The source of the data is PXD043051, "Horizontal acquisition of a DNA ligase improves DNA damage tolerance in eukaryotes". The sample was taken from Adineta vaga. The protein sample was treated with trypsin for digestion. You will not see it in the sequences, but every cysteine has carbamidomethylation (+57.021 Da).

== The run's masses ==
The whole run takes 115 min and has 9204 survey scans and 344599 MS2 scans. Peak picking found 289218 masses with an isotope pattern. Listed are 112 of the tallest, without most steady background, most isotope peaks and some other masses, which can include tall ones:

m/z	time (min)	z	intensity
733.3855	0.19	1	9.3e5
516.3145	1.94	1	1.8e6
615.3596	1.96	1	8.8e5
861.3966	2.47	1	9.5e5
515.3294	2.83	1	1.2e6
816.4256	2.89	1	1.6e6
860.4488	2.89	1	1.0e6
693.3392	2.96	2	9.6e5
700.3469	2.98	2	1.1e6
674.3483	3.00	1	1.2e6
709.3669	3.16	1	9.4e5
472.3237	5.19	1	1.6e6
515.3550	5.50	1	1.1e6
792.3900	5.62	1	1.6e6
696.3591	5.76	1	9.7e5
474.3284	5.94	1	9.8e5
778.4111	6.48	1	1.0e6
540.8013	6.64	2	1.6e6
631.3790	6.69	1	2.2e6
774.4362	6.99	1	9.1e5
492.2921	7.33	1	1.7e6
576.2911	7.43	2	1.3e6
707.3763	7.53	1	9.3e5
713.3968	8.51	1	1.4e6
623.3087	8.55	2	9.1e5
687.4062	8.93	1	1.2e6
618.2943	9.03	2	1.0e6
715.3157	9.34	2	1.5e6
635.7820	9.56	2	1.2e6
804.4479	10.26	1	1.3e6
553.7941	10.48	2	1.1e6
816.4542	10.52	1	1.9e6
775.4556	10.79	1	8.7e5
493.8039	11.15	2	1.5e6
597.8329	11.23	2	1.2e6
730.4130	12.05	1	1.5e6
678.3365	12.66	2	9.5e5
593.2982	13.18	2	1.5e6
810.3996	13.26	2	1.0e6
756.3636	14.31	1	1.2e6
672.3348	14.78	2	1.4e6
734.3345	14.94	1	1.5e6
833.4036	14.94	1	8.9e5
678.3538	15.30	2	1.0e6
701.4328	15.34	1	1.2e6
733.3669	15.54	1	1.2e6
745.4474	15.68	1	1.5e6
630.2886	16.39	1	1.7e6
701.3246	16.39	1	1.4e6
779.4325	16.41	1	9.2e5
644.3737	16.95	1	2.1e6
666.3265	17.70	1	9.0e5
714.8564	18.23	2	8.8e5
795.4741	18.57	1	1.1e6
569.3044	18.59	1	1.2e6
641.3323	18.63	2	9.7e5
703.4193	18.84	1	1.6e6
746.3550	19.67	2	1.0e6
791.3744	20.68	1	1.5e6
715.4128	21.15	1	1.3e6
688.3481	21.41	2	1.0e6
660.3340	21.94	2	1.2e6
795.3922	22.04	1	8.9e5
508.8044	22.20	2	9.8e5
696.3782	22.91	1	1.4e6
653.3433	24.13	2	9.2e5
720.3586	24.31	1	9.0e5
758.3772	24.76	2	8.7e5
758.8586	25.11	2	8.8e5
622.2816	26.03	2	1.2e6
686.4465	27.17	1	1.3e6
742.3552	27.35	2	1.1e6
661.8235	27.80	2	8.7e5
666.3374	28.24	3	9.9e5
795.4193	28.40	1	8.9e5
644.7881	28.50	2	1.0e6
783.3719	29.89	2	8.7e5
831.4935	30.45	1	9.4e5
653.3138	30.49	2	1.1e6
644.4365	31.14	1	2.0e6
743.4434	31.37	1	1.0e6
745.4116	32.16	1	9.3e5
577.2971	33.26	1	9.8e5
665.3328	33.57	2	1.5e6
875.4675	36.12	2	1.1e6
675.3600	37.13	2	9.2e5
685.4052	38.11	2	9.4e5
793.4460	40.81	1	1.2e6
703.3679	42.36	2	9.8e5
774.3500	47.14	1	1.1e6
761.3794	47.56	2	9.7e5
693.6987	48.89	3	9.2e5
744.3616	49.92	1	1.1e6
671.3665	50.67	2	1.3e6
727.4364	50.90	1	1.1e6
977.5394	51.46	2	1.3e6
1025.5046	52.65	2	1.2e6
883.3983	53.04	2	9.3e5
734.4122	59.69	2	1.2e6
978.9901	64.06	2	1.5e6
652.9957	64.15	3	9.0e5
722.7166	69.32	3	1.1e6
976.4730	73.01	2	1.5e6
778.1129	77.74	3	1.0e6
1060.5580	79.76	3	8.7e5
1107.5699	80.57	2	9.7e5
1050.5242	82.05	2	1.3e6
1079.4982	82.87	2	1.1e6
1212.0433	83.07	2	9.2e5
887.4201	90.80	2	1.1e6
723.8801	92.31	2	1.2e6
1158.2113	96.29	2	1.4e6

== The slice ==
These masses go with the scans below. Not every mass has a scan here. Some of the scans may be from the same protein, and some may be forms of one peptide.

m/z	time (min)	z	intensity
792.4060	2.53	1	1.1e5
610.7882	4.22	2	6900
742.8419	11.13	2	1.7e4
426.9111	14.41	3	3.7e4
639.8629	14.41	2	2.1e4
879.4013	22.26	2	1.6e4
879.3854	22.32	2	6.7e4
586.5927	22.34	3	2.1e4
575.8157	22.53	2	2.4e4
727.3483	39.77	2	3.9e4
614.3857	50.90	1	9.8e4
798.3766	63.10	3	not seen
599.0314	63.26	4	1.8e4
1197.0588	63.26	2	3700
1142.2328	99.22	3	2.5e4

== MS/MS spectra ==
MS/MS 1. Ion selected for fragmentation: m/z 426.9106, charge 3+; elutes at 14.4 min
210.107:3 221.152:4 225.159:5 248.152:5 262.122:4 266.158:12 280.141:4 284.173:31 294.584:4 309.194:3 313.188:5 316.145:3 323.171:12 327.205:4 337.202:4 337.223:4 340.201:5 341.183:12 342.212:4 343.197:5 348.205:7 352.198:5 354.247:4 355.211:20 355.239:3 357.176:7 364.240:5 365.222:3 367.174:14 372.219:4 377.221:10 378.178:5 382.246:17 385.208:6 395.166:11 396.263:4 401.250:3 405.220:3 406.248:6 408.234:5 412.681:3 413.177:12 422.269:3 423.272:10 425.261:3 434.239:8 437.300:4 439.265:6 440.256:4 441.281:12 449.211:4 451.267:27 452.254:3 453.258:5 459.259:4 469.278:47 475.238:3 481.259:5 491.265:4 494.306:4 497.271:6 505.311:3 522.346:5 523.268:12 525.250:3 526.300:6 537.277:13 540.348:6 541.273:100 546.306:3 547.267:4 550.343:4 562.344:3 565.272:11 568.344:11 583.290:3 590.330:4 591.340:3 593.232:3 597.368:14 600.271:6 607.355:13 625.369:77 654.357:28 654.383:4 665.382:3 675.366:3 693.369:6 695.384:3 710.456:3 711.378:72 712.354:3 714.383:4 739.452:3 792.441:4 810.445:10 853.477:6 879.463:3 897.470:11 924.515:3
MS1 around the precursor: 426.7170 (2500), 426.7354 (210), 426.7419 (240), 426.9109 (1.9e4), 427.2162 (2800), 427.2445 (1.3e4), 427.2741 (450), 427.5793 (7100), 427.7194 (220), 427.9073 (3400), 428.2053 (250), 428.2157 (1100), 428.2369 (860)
Fragment ions:
y2 +HK 284.173
y3 +A 355.211
y5 +DA 541.273
y6 +I 654.357
y7 +G 711.378
y8 +V 810.445
y9 +S 897.470
b4 382.246
b5 +S 469.278
b6 +V 568.344
b7 +G 625.369
b7²⁺ 313.188
b9 +ID 853.477
b10 +A 924.515
y4-H2O 408.234
y5-H2O 523.268
y7-H2O 693.369
y8-H2O 792.441
y9-H2O 879.463
b4-H2O 364.240
b4-NH3 365.222
b5-H2O 451.267
b5-NH3 452.254
b6-H2O 550.343
b7-H2O 607.355
a5 441.281
a6 540.348
a7 597.368
internal AAH 280.141
internal GPVS 341.183
internal VSVG 343.197
internal GIDA 357.176
internal VGID 385.208
internal DAAH 395.166
Peptide: KGPVSVGIDAAHK
Assignment confidence: 99%
From: Counting factor associated protein D (BJG266_LOCUS21323, A0A814P668, Adineta steineri)

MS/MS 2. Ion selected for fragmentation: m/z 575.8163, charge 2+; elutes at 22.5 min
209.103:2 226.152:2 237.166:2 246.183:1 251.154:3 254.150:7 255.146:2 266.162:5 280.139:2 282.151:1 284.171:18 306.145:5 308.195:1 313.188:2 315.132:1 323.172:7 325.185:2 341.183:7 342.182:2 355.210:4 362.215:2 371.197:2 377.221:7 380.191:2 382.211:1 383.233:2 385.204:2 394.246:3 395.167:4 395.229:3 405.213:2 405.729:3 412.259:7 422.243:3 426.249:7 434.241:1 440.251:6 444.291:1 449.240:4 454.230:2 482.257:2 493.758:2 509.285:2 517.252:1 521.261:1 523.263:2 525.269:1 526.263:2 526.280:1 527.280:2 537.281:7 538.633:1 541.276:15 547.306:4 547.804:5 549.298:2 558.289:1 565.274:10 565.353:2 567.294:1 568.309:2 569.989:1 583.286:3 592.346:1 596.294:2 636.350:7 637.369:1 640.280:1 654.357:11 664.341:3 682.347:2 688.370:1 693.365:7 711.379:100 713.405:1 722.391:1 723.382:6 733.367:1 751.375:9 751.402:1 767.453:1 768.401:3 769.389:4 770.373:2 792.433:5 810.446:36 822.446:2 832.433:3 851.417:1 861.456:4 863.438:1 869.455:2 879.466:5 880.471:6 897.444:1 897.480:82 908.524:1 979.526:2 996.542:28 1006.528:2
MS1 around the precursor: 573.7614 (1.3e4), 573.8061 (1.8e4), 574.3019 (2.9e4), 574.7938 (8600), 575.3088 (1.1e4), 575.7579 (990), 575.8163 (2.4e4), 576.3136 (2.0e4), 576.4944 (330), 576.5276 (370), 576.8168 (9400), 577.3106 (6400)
Compared with scan 1, the neutral mass is about 128.09 Da lighter. The peaks in common include that scan's y2, y3, y5, y6, y7, y8 and y9. Shifted by that mass: that scan's b4 to 254.150 (b3 here), b5 to 341.183 (b4 here), b6 to 440.251 (b5 here).
Fragment ions:
y2 +HK 284.171
y3 +A 355.210
y4 +A 426.249
y5 +D 541.276
y6 +I 654.357
y7 +G 711.379
y8 +V 810.446
y8²⁺ 405.729
y9 +S 897.480
y9²⁺ 449.240
y10 +V 996.542
y11²⁺ +P 547.306
b3 +GPV 254.150
b4 +S 341.183
b5 +V 440.251
y2-H2O 266.162
y5-H2O 523.263
y6-H2O 636.350
y7-H2O 693.365
y8-H2O 792.433
y9-H2O 879.466
y10-NH3 979.526
b4-H2O 323.172
b5-H2O 422.243
b7-H2O 592.346
b11-H2O²⁺ 493.758
a3 226.152
a4 313.188
a5 412.259
precursor-NH3²⁺ 567.294
internal AH 209.103
internal AAH 280.139
internal DAAH 395.167
y11²⁺ isotope 547.804
y9-H2O isotope 880.471
Peptide: GPVSVGIDAAHK
Assignment confidence: 99%
From: Counting factor associated protein D (BJG266_LOCUS21323, A0A814P668, Adineta steineri)

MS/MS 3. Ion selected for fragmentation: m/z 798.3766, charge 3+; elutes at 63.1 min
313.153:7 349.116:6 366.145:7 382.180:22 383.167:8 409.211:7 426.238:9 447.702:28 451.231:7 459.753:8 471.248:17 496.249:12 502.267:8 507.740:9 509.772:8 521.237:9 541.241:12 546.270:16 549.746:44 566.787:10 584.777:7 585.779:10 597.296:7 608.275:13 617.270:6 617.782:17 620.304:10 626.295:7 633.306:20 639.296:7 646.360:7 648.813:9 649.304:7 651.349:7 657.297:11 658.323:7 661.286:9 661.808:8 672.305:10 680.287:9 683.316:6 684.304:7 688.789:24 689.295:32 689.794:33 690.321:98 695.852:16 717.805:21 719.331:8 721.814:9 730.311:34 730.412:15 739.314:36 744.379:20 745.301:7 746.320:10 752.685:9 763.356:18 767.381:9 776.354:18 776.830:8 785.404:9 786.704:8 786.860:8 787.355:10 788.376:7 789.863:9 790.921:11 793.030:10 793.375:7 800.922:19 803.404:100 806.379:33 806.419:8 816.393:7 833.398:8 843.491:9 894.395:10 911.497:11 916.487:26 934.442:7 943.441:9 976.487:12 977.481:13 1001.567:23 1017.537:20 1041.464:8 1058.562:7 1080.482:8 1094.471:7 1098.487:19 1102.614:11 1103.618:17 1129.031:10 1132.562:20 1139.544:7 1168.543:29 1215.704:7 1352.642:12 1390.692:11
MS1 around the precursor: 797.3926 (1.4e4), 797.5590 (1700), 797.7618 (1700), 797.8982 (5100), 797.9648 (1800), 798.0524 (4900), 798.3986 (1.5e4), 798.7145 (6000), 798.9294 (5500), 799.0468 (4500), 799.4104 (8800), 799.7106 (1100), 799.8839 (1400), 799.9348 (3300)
Fragment ions:
y3 +FDK 409.211
y4 +H 546.270
y5 +S 633.306
y6 +G 690.321
y7 +I 803.404
y8 +L 916.487
y9 +T 1017.537
y10 +D 1132.562
y10²⁺ 566.787
y12 +GY 1352.642
y19³⁺ 752.685
b4 471.248
b6 +YE 763.356
b6²⁺ 382.180
b7 +M 894.395
b7²⁺ 447.702
b8 +F 1041.464
b8²⁺ 521.237
b9 +G 1098.487
b9²⁺ 549.746
b11²⁺ +YD 688.789
b12²⁺ +T 739.314
y6-H2O 672.305
y7-H2O 785.404
b9-H2O 1080.482
b12-H2O²⁺ 730.311
b13-H2O²⁺ 786.860
internal PVHYE 626.295
b11²⁺ isotope 689.295
b11²⁺ 2nd isotope 689.794
b13-H2O²⁺ isotope 787.355
Peptide: HPVHYEMFGYDTLIGSHFDK
Assignment confidence: 99%
From: Counting factor associated protein D (BJG266_LOCUS21323, A0A814P668, Adineta steineri)

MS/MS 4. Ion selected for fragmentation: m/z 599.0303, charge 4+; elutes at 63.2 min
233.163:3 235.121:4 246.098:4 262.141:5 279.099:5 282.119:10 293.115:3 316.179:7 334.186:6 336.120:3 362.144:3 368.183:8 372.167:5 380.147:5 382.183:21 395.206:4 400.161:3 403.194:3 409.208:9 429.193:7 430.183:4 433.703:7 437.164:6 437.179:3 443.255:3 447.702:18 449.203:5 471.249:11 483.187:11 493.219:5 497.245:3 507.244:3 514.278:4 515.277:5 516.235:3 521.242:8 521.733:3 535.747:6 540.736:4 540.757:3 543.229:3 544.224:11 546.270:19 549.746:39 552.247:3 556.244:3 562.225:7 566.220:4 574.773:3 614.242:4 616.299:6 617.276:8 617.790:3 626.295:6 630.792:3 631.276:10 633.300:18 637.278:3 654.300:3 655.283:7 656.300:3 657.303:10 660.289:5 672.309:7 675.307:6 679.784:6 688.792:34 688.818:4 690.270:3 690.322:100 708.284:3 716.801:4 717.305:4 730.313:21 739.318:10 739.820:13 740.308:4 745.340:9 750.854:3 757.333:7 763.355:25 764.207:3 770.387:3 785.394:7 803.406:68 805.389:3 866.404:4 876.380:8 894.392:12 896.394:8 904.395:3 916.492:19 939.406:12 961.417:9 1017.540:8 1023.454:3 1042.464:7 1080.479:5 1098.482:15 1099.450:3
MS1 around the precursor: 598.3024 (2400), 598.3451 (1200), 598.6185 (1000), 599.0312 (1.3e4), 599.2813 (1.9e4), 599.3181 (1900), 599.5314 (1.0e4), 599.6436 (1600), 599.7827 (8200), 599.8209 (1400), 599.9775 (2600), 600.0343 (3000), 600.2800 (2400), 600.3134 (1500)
The same neutral mass as scan 3, at another charge and at about the same time. Shared peaks include scan 3's b12²⁺, y3, y4, y5, y6, y7, y8 and y9.
Fragment ions:
y2 +DK 262.141
y3 +F 409.208
y4 +H 546.270
y5 +S 633.300
y6 +G 690.322
y7 +I 803.406
y8 +L 916.492
y9 +T 1017.540
b2 +HP 235.121
b3 +V 334.186
b4 +H 471.249
b6 +YE 763.355
b6²⁺ 382.183
b7 +M 894.392
b7²⁺ 447.702
b8²⁺ +F 521.242
b9 +G 1098.482
b9²⁺ 549.746
b10²⁺ +Y 631.276
b11²⁺ +D 688.792
b12²⁺ +T 739.318
b12³⁺ 493.219
y6-H2O 672.309
y7-H2O 785.394
b3-H2O 316.179
b5-H2O 616.299
b6-H2O 745.340
b7-H2O 876.380
b8-H2O 1023.454
b9-H2O 1080.479
b9-H2O²⁺ 540.736
b11-H2O²⁺ 679.784
b12-H2O²⁺ 730.313
a4 443.255
a7 866.404
internal YD 279.099
internal GSH 282.119
internal YE 293.115
internal GYD 336.120
internal SHF 372.167
internal YDT 380.147
internal IGSH 395.206
internal HFD 400.161
internal GSHF 429.193
internal FGYD 483.187
internal PVHYE 626.295
internal PVHYEM 757.333
b12²⁺ isotope 739.820
Peptide: HPVHYEMFGYDTLIGSHFDK
Assignment confidence: 99%
From: Counting factor associated protein D (BJG266_LOCUS21323, A0A814P668, Adineta steineri)

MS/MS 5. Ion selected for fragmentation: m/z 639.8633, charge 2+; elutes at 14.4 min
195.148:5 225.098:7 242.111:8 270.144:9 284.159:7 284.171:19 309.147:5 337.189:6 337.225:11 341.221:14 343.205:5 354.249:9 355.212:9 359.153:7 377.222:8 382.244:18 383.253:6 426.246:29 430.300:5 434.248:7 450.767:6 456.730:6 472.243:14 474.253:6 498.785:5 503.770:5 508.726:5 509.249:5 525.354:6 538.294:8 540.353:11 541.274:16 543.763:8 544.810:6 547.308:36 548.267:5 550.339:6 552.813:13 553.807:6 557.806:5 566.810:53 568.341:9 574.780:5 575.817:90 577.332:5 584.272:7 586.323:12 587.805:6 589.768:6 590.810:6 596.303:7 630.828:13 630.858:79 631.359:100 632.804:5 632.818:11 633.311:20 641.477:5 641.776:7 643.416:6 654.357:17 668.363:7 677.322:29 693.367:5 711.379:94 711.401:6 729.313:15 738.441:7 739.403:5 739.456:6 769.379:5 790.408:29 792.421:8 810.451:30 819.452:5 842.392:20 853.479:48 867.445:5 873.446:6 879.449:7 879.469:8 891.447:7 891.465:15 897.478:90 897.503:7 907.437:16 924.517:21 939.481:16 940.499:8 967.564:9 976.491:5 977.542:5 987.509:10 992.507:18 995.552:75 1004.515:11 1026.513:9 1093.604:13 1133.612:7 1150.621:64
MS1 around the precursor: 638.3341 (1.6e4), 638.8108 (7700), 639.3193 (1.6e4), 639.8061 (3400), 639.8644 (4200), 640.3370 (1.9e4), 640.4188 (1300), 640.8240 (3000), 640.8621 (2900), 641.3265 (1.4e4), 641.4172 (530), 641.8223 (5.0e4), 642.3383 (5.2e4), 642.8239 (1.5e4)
Same neutral mass as scan 1, at another charge and at about the same time. The peaks in common include scan 1's b10, y2, y3, y5, y6, y7, y8 and y9.
Fragment ions:
y2 +HK 284.171
y3 +A 355.212
y4 +A 426.246
y5 +D 541.274
y6 +I 654.357
y7 +G 711.379
y8 +V 810.451
y9 +S 897.478
y10²⁺ +V 498.785
y11 +P 1093.604
y11²⁺ 547.308
y12 +G 1150.621
y12²⁺ 575.817
b4 382.244
b6 +SV 568.341
b8 +GI 738.441
b9 +D 853.479
b10 +A 924.517
b11 +A 995.552
b12²⁺ +H 566.810
y7-H2O 693.367
y9-H2O 879.469
y11-H2O²⁺ 538.294
y12-NH3 1133.612
b6-H2O 550.339
b11-H2O 977.542
b12-H2O²⁺ 557.806
a4 354.249
a6 540.353
a11 967.564
precursor-H2O²⁺ 630.858
precursor-NH3²⁺ 631.359
internal PVS 284.159
Peptide: KGPVSVGIDAAHK
Assignment confidence: 99%
From: Counting factor associated protein D (BJG266_LOCUS21323, A0A814P668, Adineta steineri)

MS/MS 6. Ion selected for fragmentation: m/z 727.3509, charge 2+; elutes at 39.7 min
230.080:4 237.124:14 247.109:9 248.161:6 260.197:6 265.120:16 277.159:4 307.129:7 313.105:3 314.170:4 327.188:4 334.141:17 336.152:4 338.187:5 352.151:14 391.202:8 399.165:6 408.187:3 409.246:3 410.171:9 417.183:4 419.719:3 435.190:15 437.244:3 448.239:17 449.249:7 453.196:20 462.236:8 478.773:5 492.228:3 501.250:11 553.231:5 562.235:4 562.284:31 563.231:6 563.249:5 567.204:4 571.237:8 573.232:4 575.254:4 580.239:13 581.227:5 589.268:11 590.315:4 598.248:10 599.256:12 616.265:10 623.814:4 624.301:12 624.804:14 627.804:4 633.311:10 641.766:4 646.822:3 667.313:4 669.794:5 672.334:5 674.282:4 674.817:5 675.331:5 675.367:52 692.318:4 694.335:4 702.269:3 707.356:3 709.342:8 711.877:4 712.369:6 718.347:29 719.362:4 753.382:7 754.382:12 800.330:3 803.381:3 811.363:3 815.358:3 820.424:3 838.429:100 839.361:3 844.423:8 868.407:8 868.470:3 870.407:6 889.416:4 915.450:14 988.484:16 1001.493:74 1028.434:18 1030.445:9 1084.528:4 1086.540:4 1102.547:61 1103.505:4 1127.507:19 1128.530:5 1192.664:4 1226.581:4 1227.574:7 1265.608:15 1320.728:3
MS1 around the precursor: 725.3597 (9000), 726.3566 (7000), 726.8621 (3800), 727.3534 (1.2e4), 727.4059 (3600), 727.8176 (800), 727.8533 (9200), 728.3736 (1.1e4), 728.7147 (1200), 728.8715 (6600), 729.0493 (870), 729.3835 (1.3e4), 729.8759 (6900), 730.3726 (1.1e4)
Fragment ions:
y2 +TK 248.161
y4 +AE 448.239
y5 +N 562.284
y6 +I 675.367
y6²⁺ 338.187
y7 +Y 838.429
y7²⁺ 419.719
y8 +Y 1001.493
y8²⁺ 501.250
y9 +T 1102.547
y10 +Y 1265.608
y10²⁺ 633.311
b3 +STY 352.151
b4 +T 453.196
b5 +Y 616.265
y7-H2O 820.424
y9-H2O 1084.528
y10-H2O²⁺ 624.301
y11-H2O²⁺ 674.817
b3-H2O 334.141
b4-H2O 435.190
b5-H2O 598.248
precursor-H2O²⁺ 718.347
internal TY-CO 237.124
internal TY-H2O 247.109
internal TY 265.120
internal YINA 462.236
y10-H2O²⁺ isotope 624.804
Peptide: STYTYYINAETK
Assignment confidence: 99%
From: Counting factor associated protein D (BJG266_LOCUS21323, A0A814P668, Adineta steineri)

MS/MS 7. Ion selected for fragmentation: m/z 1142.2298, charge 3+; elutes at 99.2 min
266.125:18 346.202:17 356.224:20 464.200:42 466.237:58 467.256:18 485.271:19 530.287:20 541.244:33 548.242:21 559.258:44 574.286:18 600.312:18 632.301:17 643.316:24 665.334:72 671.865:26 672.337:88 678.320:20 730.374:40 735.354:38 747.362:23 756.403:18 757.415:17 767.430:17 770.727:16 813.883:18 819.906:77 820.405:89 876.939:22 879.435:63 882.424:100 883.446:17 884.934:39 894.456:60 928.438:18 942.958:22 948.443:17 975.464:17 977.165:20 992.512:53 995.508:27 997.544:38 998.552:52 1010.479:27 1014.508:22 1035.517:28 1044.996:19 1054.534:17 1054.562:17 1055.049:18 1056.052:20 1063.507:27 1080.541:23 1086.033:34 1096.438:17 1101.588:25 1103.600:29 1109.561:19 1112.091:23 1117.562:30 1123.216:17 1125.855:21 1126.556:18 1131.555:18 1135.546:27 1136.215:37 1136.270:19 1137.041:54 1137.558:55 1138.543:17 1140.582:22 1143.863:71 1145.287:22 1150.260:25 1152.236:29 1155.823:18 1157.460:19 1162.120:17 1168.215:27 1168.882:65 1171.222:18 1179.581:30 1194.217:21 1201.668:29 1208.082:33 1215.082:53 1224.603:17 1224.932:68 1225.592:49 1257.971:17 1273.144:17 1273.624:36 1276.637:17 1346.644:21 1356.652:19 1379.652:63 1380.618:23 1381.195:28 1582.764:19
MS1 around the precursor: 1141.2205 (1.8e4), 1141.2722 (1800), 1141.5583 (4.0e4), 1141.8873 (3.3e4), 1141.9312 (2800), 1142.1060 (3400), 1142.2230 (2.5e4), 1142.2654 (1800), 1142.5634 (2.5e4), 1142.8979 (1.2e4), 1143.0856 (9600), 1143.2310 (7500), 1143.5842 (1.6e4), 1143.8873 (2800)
Fragment ions:
y4 466.237
y6 +QA 665.334
y8 +DV 879.435
y9 +I 992.512
y14²⁺ 819.906
b6 643.316
b7 +I 756.403
b9 +QL 997.544
b19²⁺ 1080.541
b22²⁺ +SWI 1273.624
y17-H2O²⁺ 975.464
b16-H2O²⁺ 884.934
b21-H2O²⁺ 1208.082
precursor-H2O³⁺ 1136.215
y14²⁺ isotope 820.405
Peptide: YHVSGVIQLPYAEISEPFESWIDVQAGFSR
Assignment confidence: 90%
From: Counting factor associated protein D (BJG266_LOCUS21323, A0A814P668, Adineta steineri)

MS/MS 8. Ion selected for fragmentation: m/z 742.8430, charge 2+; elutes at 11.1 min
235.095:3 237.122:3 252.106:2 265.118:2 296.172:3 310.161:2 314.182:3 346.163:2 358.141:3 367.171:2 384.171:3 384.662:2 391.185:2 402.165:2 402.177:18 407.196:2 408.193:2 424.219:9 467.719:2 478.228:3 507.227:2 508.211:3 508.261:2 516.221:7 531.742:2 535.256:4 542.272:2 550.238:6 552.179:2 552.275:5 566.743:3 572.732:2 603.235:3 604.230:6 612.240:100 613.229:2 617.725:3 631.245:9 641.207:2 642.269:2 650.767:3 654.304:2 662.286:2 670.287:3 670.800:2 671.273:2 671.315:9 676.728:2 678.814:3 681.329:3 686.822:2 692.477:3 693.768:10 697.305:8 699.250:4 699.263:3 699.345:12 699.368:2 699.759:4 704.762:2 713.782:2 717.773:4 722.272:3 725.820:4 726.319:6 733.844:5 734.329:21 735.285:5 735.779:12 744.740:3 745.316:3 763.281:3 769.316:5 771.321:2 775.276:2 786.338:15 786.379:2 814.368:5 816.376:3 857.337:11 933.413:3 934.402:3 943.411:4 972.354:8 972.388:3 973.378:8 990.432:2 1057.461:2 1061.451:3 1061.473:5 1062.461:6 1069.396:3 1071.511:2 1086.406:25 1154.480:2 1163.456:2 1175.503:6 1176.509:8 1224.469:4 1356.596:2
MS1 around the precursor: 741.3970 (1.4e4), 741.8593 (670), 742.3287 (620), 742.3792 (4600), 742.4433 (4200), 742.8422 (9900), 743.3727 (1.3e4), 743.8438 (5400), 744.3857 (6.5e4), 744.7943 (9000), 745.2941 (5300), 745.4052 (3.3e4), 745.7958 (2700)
Fragment ions:
y3 +NYK 424.219
y5 +GA 552.275
y6 +F 699.345
y7 +D 814.368
y8 +Q[+0.9840] 943.411
y9 +N 1057.461
y12 +GQN 1356.596
b3 +KGQ 314.182
b5 +NN 542.272
b6 +Q[+0.9840] 671.315
b7 +D 786.338
b8 +F 933.413
b9 +G 990.432
b10 +A 1061.473
b11 +N 1175.503
y3-NH3 407.196
y4-NH3 478.228
y5-NH3 535.256
y10-NH3 1154.480
y12-NH3²⁺ 670.287
b3-H2O 296.172
b7-NH3 769.316
b7-H2O²⁺ 384.662
precursor-H2O²⁺ 733.844
precursor-NH3²⁺ 734.329
b11 isotope 1176.509
Peptide: KGQNNQ[+0.9840]DFGANYK
Assignment confidence: 98%
From: Counting factor associated protein D (BJG266_LOCUS21323, A0A814P668, Adineta steineri)

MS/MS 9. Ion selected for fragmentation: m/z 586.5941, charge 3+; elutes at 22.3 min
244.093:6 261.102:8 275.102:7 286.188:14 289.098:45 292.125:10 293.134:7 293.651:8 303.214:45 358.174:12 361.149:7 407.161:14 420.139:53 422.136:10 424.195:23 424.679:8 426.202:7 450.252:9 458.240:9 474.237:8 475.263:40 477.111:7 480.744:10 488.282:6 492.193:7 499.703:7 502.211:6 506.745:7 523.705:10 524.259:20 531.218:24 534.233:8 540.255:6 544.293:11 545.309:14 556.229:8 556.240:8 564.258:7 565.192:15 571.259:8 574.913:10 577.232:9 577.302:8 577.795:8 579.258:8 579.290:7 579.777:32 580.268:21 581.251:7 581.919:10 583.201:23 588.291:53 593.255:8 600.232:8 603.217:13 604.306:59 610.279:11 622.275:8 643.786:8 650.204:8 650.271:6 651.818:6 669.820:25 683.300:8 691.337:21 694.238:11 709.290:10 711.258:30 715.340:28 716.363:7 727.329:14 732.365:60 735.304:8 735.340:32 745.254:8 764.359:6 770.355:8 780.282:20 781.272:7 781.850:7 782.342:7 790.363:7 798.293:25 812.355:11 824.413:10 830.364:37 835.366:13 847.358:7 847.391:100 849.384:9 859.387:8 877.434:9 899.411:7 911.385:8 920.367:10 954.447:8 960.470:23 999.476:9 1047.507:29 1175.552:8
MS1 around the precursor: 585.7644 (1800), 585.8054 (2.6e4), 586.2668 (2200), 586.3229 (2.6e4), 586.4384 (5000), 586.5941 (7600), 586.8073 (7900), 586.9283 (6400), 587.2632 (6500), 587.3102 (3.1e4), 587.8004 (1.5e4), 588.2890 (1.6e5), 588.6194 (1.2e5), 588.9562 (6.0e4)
Fragment ions:
y4 475.263
y5 +E 604.306
y6 +Q 732.365
y7 +D 847.391
y7²⁺ 424.195
y8 +I 960.470
y8²⁺ 480.744
y9 +S 1047.507
y9²⁺ 524.259
y10 +Q 1175.552
y10²⁺ 588.291
y11²⁺ +Y 669.820
y12²⁺ +M 735.340
b2 +CQ 289.098
b3 +M 420.139
b4 +Y 583.201
b5 +Q 711.258
b6 +S 798.293
b7 +I 911.385
y5-H2O²⁺ 293.651
y6-NH3 715.340
y6-NH3²⁺ 358.174
y7-NH3 830.364
y10-H2O²⁺ 579.290
y10-NH3²⁺ 579.777
y13-H2O²⁺ 790.363
b4-H2O 565.192
b5-NH3 694.238
b6-H2O 780.282
b6-NH3 781.272
a2 261.102
internal DQ 244.093
Peptide: CQMYQSIDQEGDK[+27.9949]K
Assignment confidence: 70%
Runners-up: CQMYQSIDQEGDKK[+27.9949] (5%)
The peaks do not settle the modification site.
From: Counting factor associated protein D (BJG266_LOCUS21323, A0A814P668, Adineta steineri), if the peptide is right

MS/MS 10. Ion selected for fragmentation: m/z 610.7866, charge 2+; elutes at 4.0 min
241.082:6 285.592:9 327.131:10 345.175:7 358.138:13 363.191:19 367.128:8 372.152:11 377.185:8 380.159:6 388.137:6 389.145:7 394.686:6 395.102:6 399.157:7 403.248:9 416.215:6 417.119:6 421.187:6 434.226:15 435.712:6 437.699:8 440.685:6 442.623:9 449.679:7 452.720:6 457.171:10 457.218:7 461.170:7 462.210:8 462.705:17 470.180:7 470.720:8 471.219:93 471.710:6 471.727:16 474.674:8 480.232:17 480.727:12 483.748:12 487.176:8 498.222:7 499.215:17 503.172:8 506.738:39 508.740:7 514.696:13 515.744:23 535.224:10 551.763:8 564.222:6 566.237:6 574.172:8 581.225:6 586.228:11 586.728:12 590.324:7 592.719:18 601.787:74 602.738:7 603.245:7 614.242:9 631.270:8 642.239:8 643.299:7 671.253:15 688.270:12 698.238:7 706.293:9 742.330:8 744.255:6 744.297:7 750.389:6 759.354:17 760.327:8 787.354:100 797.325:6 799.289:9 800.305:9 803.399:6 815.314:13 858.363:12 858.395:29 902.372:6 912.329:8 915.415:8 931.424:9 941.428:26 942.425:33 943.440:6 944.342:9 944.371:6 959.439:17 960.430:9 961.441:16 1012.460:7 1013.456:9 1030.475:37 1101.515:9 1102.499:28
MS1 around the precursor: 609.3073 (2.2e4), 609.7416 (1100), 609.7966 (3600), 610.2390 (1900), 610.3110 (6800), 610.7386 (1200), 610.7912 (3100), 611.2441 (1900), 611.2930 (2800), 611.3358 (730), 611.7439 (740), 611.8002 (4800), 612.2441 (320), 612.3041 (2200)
Fragment ions:
y4 363.191
y5 +A 434.226
y7 +GV 590.324
b5 631.270
b7 +GV 787.354
b8 +A 858.395
b9 +T 959.439
b10 +A 1030.475
b10²⁺ 515.744
b11 +A 1101.515
y4-H2O 345.175
y5-H2O 416.215
y10-H2O 960.430
b5-NH3 614.242
b6-NH3 671.253
b8-NH3²⁺ 421.187
b9-H2O 941.428
b9-NH3 942.425
b9-H2O²⁺ 471.219
b9-NH3²⁺ 471.710
b10-H2O 1012.460
b10-NH3 1013.456
b10-H2O²⁺ 506.738
precursor-H2O²⁺ 601.787
internal NNNC 503.172
Peptide: KNNNCGVATAAT
Assignment confidence: 85%
From: Counting factor associated protein D (BJG266_LOCUS21323, A0A814P668, Adineta steineri)

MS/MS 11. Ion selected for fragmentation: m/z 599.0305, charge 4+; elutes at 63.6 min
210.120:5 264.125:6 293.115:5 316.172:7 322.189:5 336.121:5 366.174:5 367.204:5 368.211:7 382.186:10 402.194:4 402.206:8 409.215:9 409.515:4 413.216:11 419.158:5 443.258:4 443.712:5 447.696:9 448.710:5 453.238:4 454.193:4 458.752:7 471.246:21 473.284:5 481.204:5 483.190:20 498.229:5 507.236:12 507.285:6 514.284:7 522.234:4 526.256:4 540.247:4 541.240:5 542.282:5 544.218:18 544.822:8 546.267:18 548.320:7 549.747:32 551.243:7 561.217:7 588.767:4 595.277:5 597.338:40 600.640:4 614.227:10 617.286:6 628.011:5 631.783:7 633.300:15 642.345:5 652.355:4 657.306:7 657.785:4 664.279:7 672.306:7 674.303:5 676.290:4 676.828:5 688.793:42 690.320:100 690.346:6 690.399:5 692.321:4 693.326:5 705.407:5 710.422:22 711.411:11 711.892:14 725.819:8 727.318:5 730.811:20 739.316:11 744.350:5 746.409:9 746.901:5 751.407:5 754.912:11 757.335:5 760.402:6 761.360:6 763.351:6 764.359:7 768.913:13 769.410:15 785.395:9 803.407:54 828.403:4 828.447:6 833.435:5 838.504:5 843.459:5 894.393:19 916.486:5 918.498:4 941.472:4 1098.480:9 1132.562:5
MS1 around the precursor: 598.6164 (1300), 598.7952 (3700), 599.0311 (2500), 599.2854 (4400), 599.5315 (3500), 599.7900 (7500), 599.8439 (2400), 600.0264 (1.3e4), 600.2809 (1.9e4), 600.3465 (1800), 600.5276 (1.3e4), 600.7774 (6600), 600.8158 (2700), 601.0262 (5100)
The same precursor as scan 4 and at about the same time. The peaks in common include scan 4's b11²⁺, b12²⁺, y3, y4, y5, y6, y7 and y8.
Fragment ions:
y3 +FDK 409.215
y4 +H 546.267
y5 +S 633.300
y6 +G 690.320
y7 +I 803.407
y7²⁺ 402.206
y8 +L 916.486
y8²⁺ 458.752
y10 +DT 1132.562
y12²⁺ +GY 676.828
b4 471.246
b6 +YE 763.351
b6²⁺ 382.186
b7 +M 894.393
b7²⁺ 447.696
b9 +FG 1098.480
b9²⁺ 549.747
b11²⁺ +YD 688.793
b12²⁺ +T 739.316
y6-H2O 672.306
y7-H2O 785.395
b3-H2O 316.172
b4-H2O 453.238
internal YE 293.115
internal GYD 336.121
internal FGYD 483.190
internal HYEM 561.217
internal PVHYEM 757.335
Peptide: HPVHYEMFGYDTLIGSHFDK
Assignment confidence: 99%
From: Counting factor associated protein D (BJG266_LOCUS21323, A0A814P668, Adineta steineri)

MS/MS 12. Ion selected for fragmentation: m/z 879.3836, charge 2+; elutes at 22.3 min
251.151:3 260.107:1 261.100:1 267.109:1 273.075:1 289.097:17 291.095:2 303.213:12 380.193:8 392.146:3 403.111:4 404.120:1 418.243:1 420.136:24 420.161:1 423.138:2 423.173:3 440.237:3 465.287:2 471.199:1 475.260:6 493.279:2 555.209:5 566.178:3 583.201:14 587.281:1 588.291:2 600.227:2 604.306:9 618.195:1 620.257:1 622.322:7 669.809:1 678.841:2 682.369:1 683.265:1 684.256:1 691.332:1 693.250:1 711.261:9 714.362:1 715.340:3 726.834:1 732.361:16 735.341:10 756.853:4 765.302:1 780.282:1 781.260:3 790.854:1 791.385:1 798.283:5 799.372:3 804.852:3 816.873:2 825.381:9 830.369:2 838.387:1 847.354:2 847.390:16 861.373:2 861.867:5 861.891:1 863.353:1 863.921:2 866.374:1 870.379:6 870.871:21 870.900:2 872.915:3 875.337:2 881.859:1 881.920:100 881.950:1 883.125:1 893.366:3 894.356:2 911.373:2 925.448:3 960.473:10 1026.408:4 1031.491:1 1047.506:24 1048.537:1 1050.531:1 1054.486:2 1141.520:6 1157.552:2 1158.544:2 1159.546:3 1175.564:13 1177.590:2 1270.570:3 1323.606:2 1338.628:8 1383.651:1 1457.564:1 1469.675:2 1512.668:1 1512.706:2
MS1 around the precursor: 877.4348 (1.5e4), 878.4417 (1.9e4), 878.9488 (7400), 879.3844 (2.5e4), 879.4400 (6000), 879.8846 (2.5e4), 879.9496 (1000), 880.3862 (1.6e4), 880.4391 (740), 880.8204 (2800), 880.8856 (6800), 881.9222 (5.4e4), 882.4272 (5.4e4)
Fragment ions:
y4 475.260
y5 +E 604.306
y6 +Q 732.361
y7 +D 847.390
y8 +I 960.473
y9 +S 1047.506
y10 +Q 1175.564
y10²⁺ 588.291
y11 +Y 1338.628
y11²⁺ 669.809
y12 +M 1469.675
y12²⁺ 735.341
y13²⁺ +Q 799.372
b2 +CQ 289.097
b3 +M 420.136
b4 +Y 583.201
b5 +Q 711.261
b6 +S 798.283
b7 +I 911.373
b8 +D 1026.408
y5-NH3 587.281
y6-H2O 714.362
y6-NH3 715.340
y7-NH3 830.369
y10-H2O 1157.552
y10-NH3 1158.544
y12-NH3²⁺ 726.834
y13-NH3²⁺ 790.854
b3-NH3 403.111
b4-NH3 566.178
b5-H2O 693.250
b6-H2O 780.282
b6-NH3 781.260
b7-H2O 893.366
b7-NH3 894.356
a2 261.100
a3 392.146
a4 555.209
a5 683.265
precursor-H2O²⁺ 870.379
precursor-NH3²⁺ 870.871
internal QM 260.107
internal QMY 423.173
y10-NH3 isotope 1159.546
Peptide: CQMYQSIDQEGDK[+27.9949]K
Assignment confidence: 75%
From: Counting factor associated protein D (BJG266_LOCUS21323, A0A814P668, Adineta steineri), if the peptide is right

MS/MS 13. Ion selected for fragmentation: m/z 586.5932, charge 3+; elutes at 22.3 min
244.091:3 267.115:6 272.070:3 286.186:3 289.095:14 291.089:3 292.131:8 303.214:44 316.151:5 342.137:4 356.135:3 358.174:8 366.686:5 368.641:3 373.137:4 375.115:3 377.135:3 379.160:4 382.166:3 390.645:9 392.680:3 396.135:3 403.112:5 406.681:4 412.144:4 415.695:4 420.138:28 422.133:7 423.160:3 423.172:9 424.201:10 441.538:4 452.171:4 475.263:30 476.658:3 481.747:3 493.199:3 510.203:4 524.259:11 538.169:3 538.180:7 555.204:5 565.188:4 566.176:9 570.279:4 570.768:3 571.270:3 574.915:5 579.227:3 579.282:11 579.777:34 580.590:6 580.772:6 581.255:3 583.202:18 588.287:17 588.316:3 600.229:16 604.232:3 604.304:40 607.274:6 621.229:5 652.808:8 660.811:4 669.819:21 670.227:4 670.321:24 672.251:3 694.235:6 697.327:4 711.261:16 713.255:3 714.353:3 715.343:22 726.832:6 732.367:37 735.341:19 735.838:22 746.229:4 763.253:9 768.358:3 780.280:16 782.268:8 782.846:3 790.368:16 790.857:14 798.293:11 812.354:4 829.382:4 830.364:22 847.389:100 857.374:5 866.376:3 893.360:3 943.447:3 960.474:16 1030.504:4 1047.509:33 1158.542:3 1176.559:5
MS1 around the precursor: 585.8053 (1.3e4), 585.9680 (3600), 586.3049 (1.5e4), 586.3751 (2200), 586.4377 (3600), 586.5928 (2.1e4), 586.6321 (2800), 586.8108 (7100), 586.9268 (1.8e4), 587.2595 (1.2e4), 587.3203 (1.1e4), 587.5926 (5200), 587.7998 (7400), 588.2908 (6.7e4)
Fragment ions:
y4 475.263
y5 +E 604.304
y6 +Q 732.367
y6²⁺ 366.686
y7 +D 847.389
y7²⁺ 424.201
y8 +I 960.474
y9 +S 1047.509
y9²⁺ 524.259
y10²⁺ +Q 588.287
y11²⁺ +Y 669.819
y12²⁺ +M 735.341
b2 +CQ 289.095
b3 +M 420.138
b4 +Y 583.202
b5 +Q 711.261
b6 +S 798.293
y6-H2O 714.353
y6-NH3 715.343
y6-NH3²⁺ 358.174
y7-H2O 829.382
y7-NH3 830.364
y8-NH3 943.447
y10-NH3 1158.542
y10-H2O²⁺ 579.282
y10-NH3²⁺ 579.777
y11-H2O²⁺ 660.811
y12-NH3²⁺ 726.832
y13-H2O²⁺ 790.368
y13-NH3²⁺ 790.857
b2-NH3 272.070
b3-NH3 403.112
b4-H2O 565.188
b4-NH3 566.176
b5-NH3 694.235
b6-H2O 780.280
b7-H2O 893.360
precursor-H2O³⁺ 580.590
internal YQ 292.131
internal SID 316.151
internal DQE 373.137
internal QMY 423.172
y11²⁺ isotope 670.321
y12²⁺ isotope 735.838
Peptide: CQMYQSIDQEGDK[+27.9949]K
Assignment confidence: 70%
Runners-up: CQMYQSIDQEGDKK[+27.9949] (15%)
The peaks do not settle the modification site.
From: Counting factor associated protein D (BJG266_LOCUS21323, A0A814P668, Adineta steineri)

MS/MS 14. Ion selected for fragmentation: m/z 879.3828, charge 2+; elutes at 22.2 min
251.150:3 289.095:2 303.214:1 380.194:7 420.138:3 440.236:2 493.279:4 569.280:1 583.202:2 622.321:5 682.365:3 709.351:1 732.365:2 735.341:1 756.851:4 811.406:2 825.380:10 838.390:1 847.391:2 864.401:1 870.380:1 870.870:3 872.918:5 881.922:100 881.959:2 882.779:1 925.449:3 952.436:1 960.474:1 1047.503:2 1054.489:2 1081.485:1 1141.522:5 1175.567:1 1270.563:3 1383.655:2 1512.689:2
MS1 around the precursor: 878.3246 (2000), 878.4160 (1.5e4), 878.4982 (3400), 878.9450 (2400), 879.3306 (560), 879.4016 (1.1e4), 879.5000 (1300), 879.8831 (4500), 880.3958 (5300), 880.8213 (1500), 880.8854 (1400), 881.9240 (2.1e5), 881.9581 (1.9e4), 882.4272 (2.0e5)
Fragment ions:
y6 732.365
y7 +D 847.391
y8 +I 960.474
y9 +S 1047.503
y10 +Q 1175.567
y12²⁺ +MY 735.341
b2 +CQ 289.095
b3 +M 420.138
b4 +Y 583.202
precursor-H2O²⁺ 870.380
precursor-NH3²⁺ 870.870
Peptide: CQMYQSIDQEGDK[+27.9949]K
Assignment confidence: 25%
Runners-up: CQMYQSIDQEGDKK[+27.9949] (10%)
The peaks do not settle the modification site.
From: Counting factor associated protein D (BJG266_LOCUS21323, A0A814P668, Adineta steineri), if the peptide is right

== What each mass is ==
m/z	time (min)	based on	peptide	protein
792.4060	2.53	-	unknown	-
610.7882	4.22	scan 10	KNNNCGVATAAT	Counting factor associated protein D (A0A814P668)
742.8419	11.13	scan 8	KGQNNQ[+0.9840]DFGANYK	Counting factor associated protein D (A0A814P668)
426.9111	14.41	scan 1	KGPVSVGIDAAHK	Counting factor associated protein D (A0A814P668)
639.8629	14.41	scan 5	KGPVSVGIDAAHK	Counting factor associated protein D (A0A814P668)
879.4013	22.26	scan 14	CQMYQSIDQEGDK[+27.9949]K (only a guess)	Counting factor associated protein D (A0A814P668), if the peptide is right
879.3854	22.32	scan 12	CQMYQSIDQEGDK[+27.9949]K (uncertain)	Counting factor associated protein D (A0A814P668), if the peptide is right
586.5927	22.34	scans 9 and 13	CQMYQSIDQEGDK[+27.9949]K (site uncertain)	Counting factor associated protein D (A0A814P668)
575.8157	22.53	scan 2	GPVSVGIDAAHK	Counting factor associated protein D (A0A814P668)
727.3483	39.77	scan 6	STYTYYINAETK	Counting factor associated protein D (A0A814P668)
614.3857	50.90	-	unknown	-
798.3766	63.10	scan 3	HPVHYEMFGYDTLIGSHFDK	Counting factor associated protein D (A0A814P668)
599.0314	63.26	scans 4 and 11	HPVHYEMFGYDTLIGSHFDK	Counting factor associated protein D (A0A814P668)
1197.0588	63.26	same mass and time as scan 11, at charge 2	HPVHYEMFGYDTLIGSHFDK	Counting factor associated protein D (A0A814P668)
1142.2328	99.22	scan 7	YHVSGVIQLPYAEISEPFESWIDVQAGFSR	Counting factor associated protein D (A0A814P668)

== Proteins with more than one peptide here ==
- Scans 1, 2, 3, 4, 5, 6, 7, 8, 10, 11 and 13: 8 peptides of Counting factor associated protein D (BJG266_LOCUS21323, A0A814P668, Adineta steineri). These scans cover residues 32-61, 75-87, 138-183, 461-473 and 534-545 of its 550 residues. Scans 9, 12 and 14 may belong here too.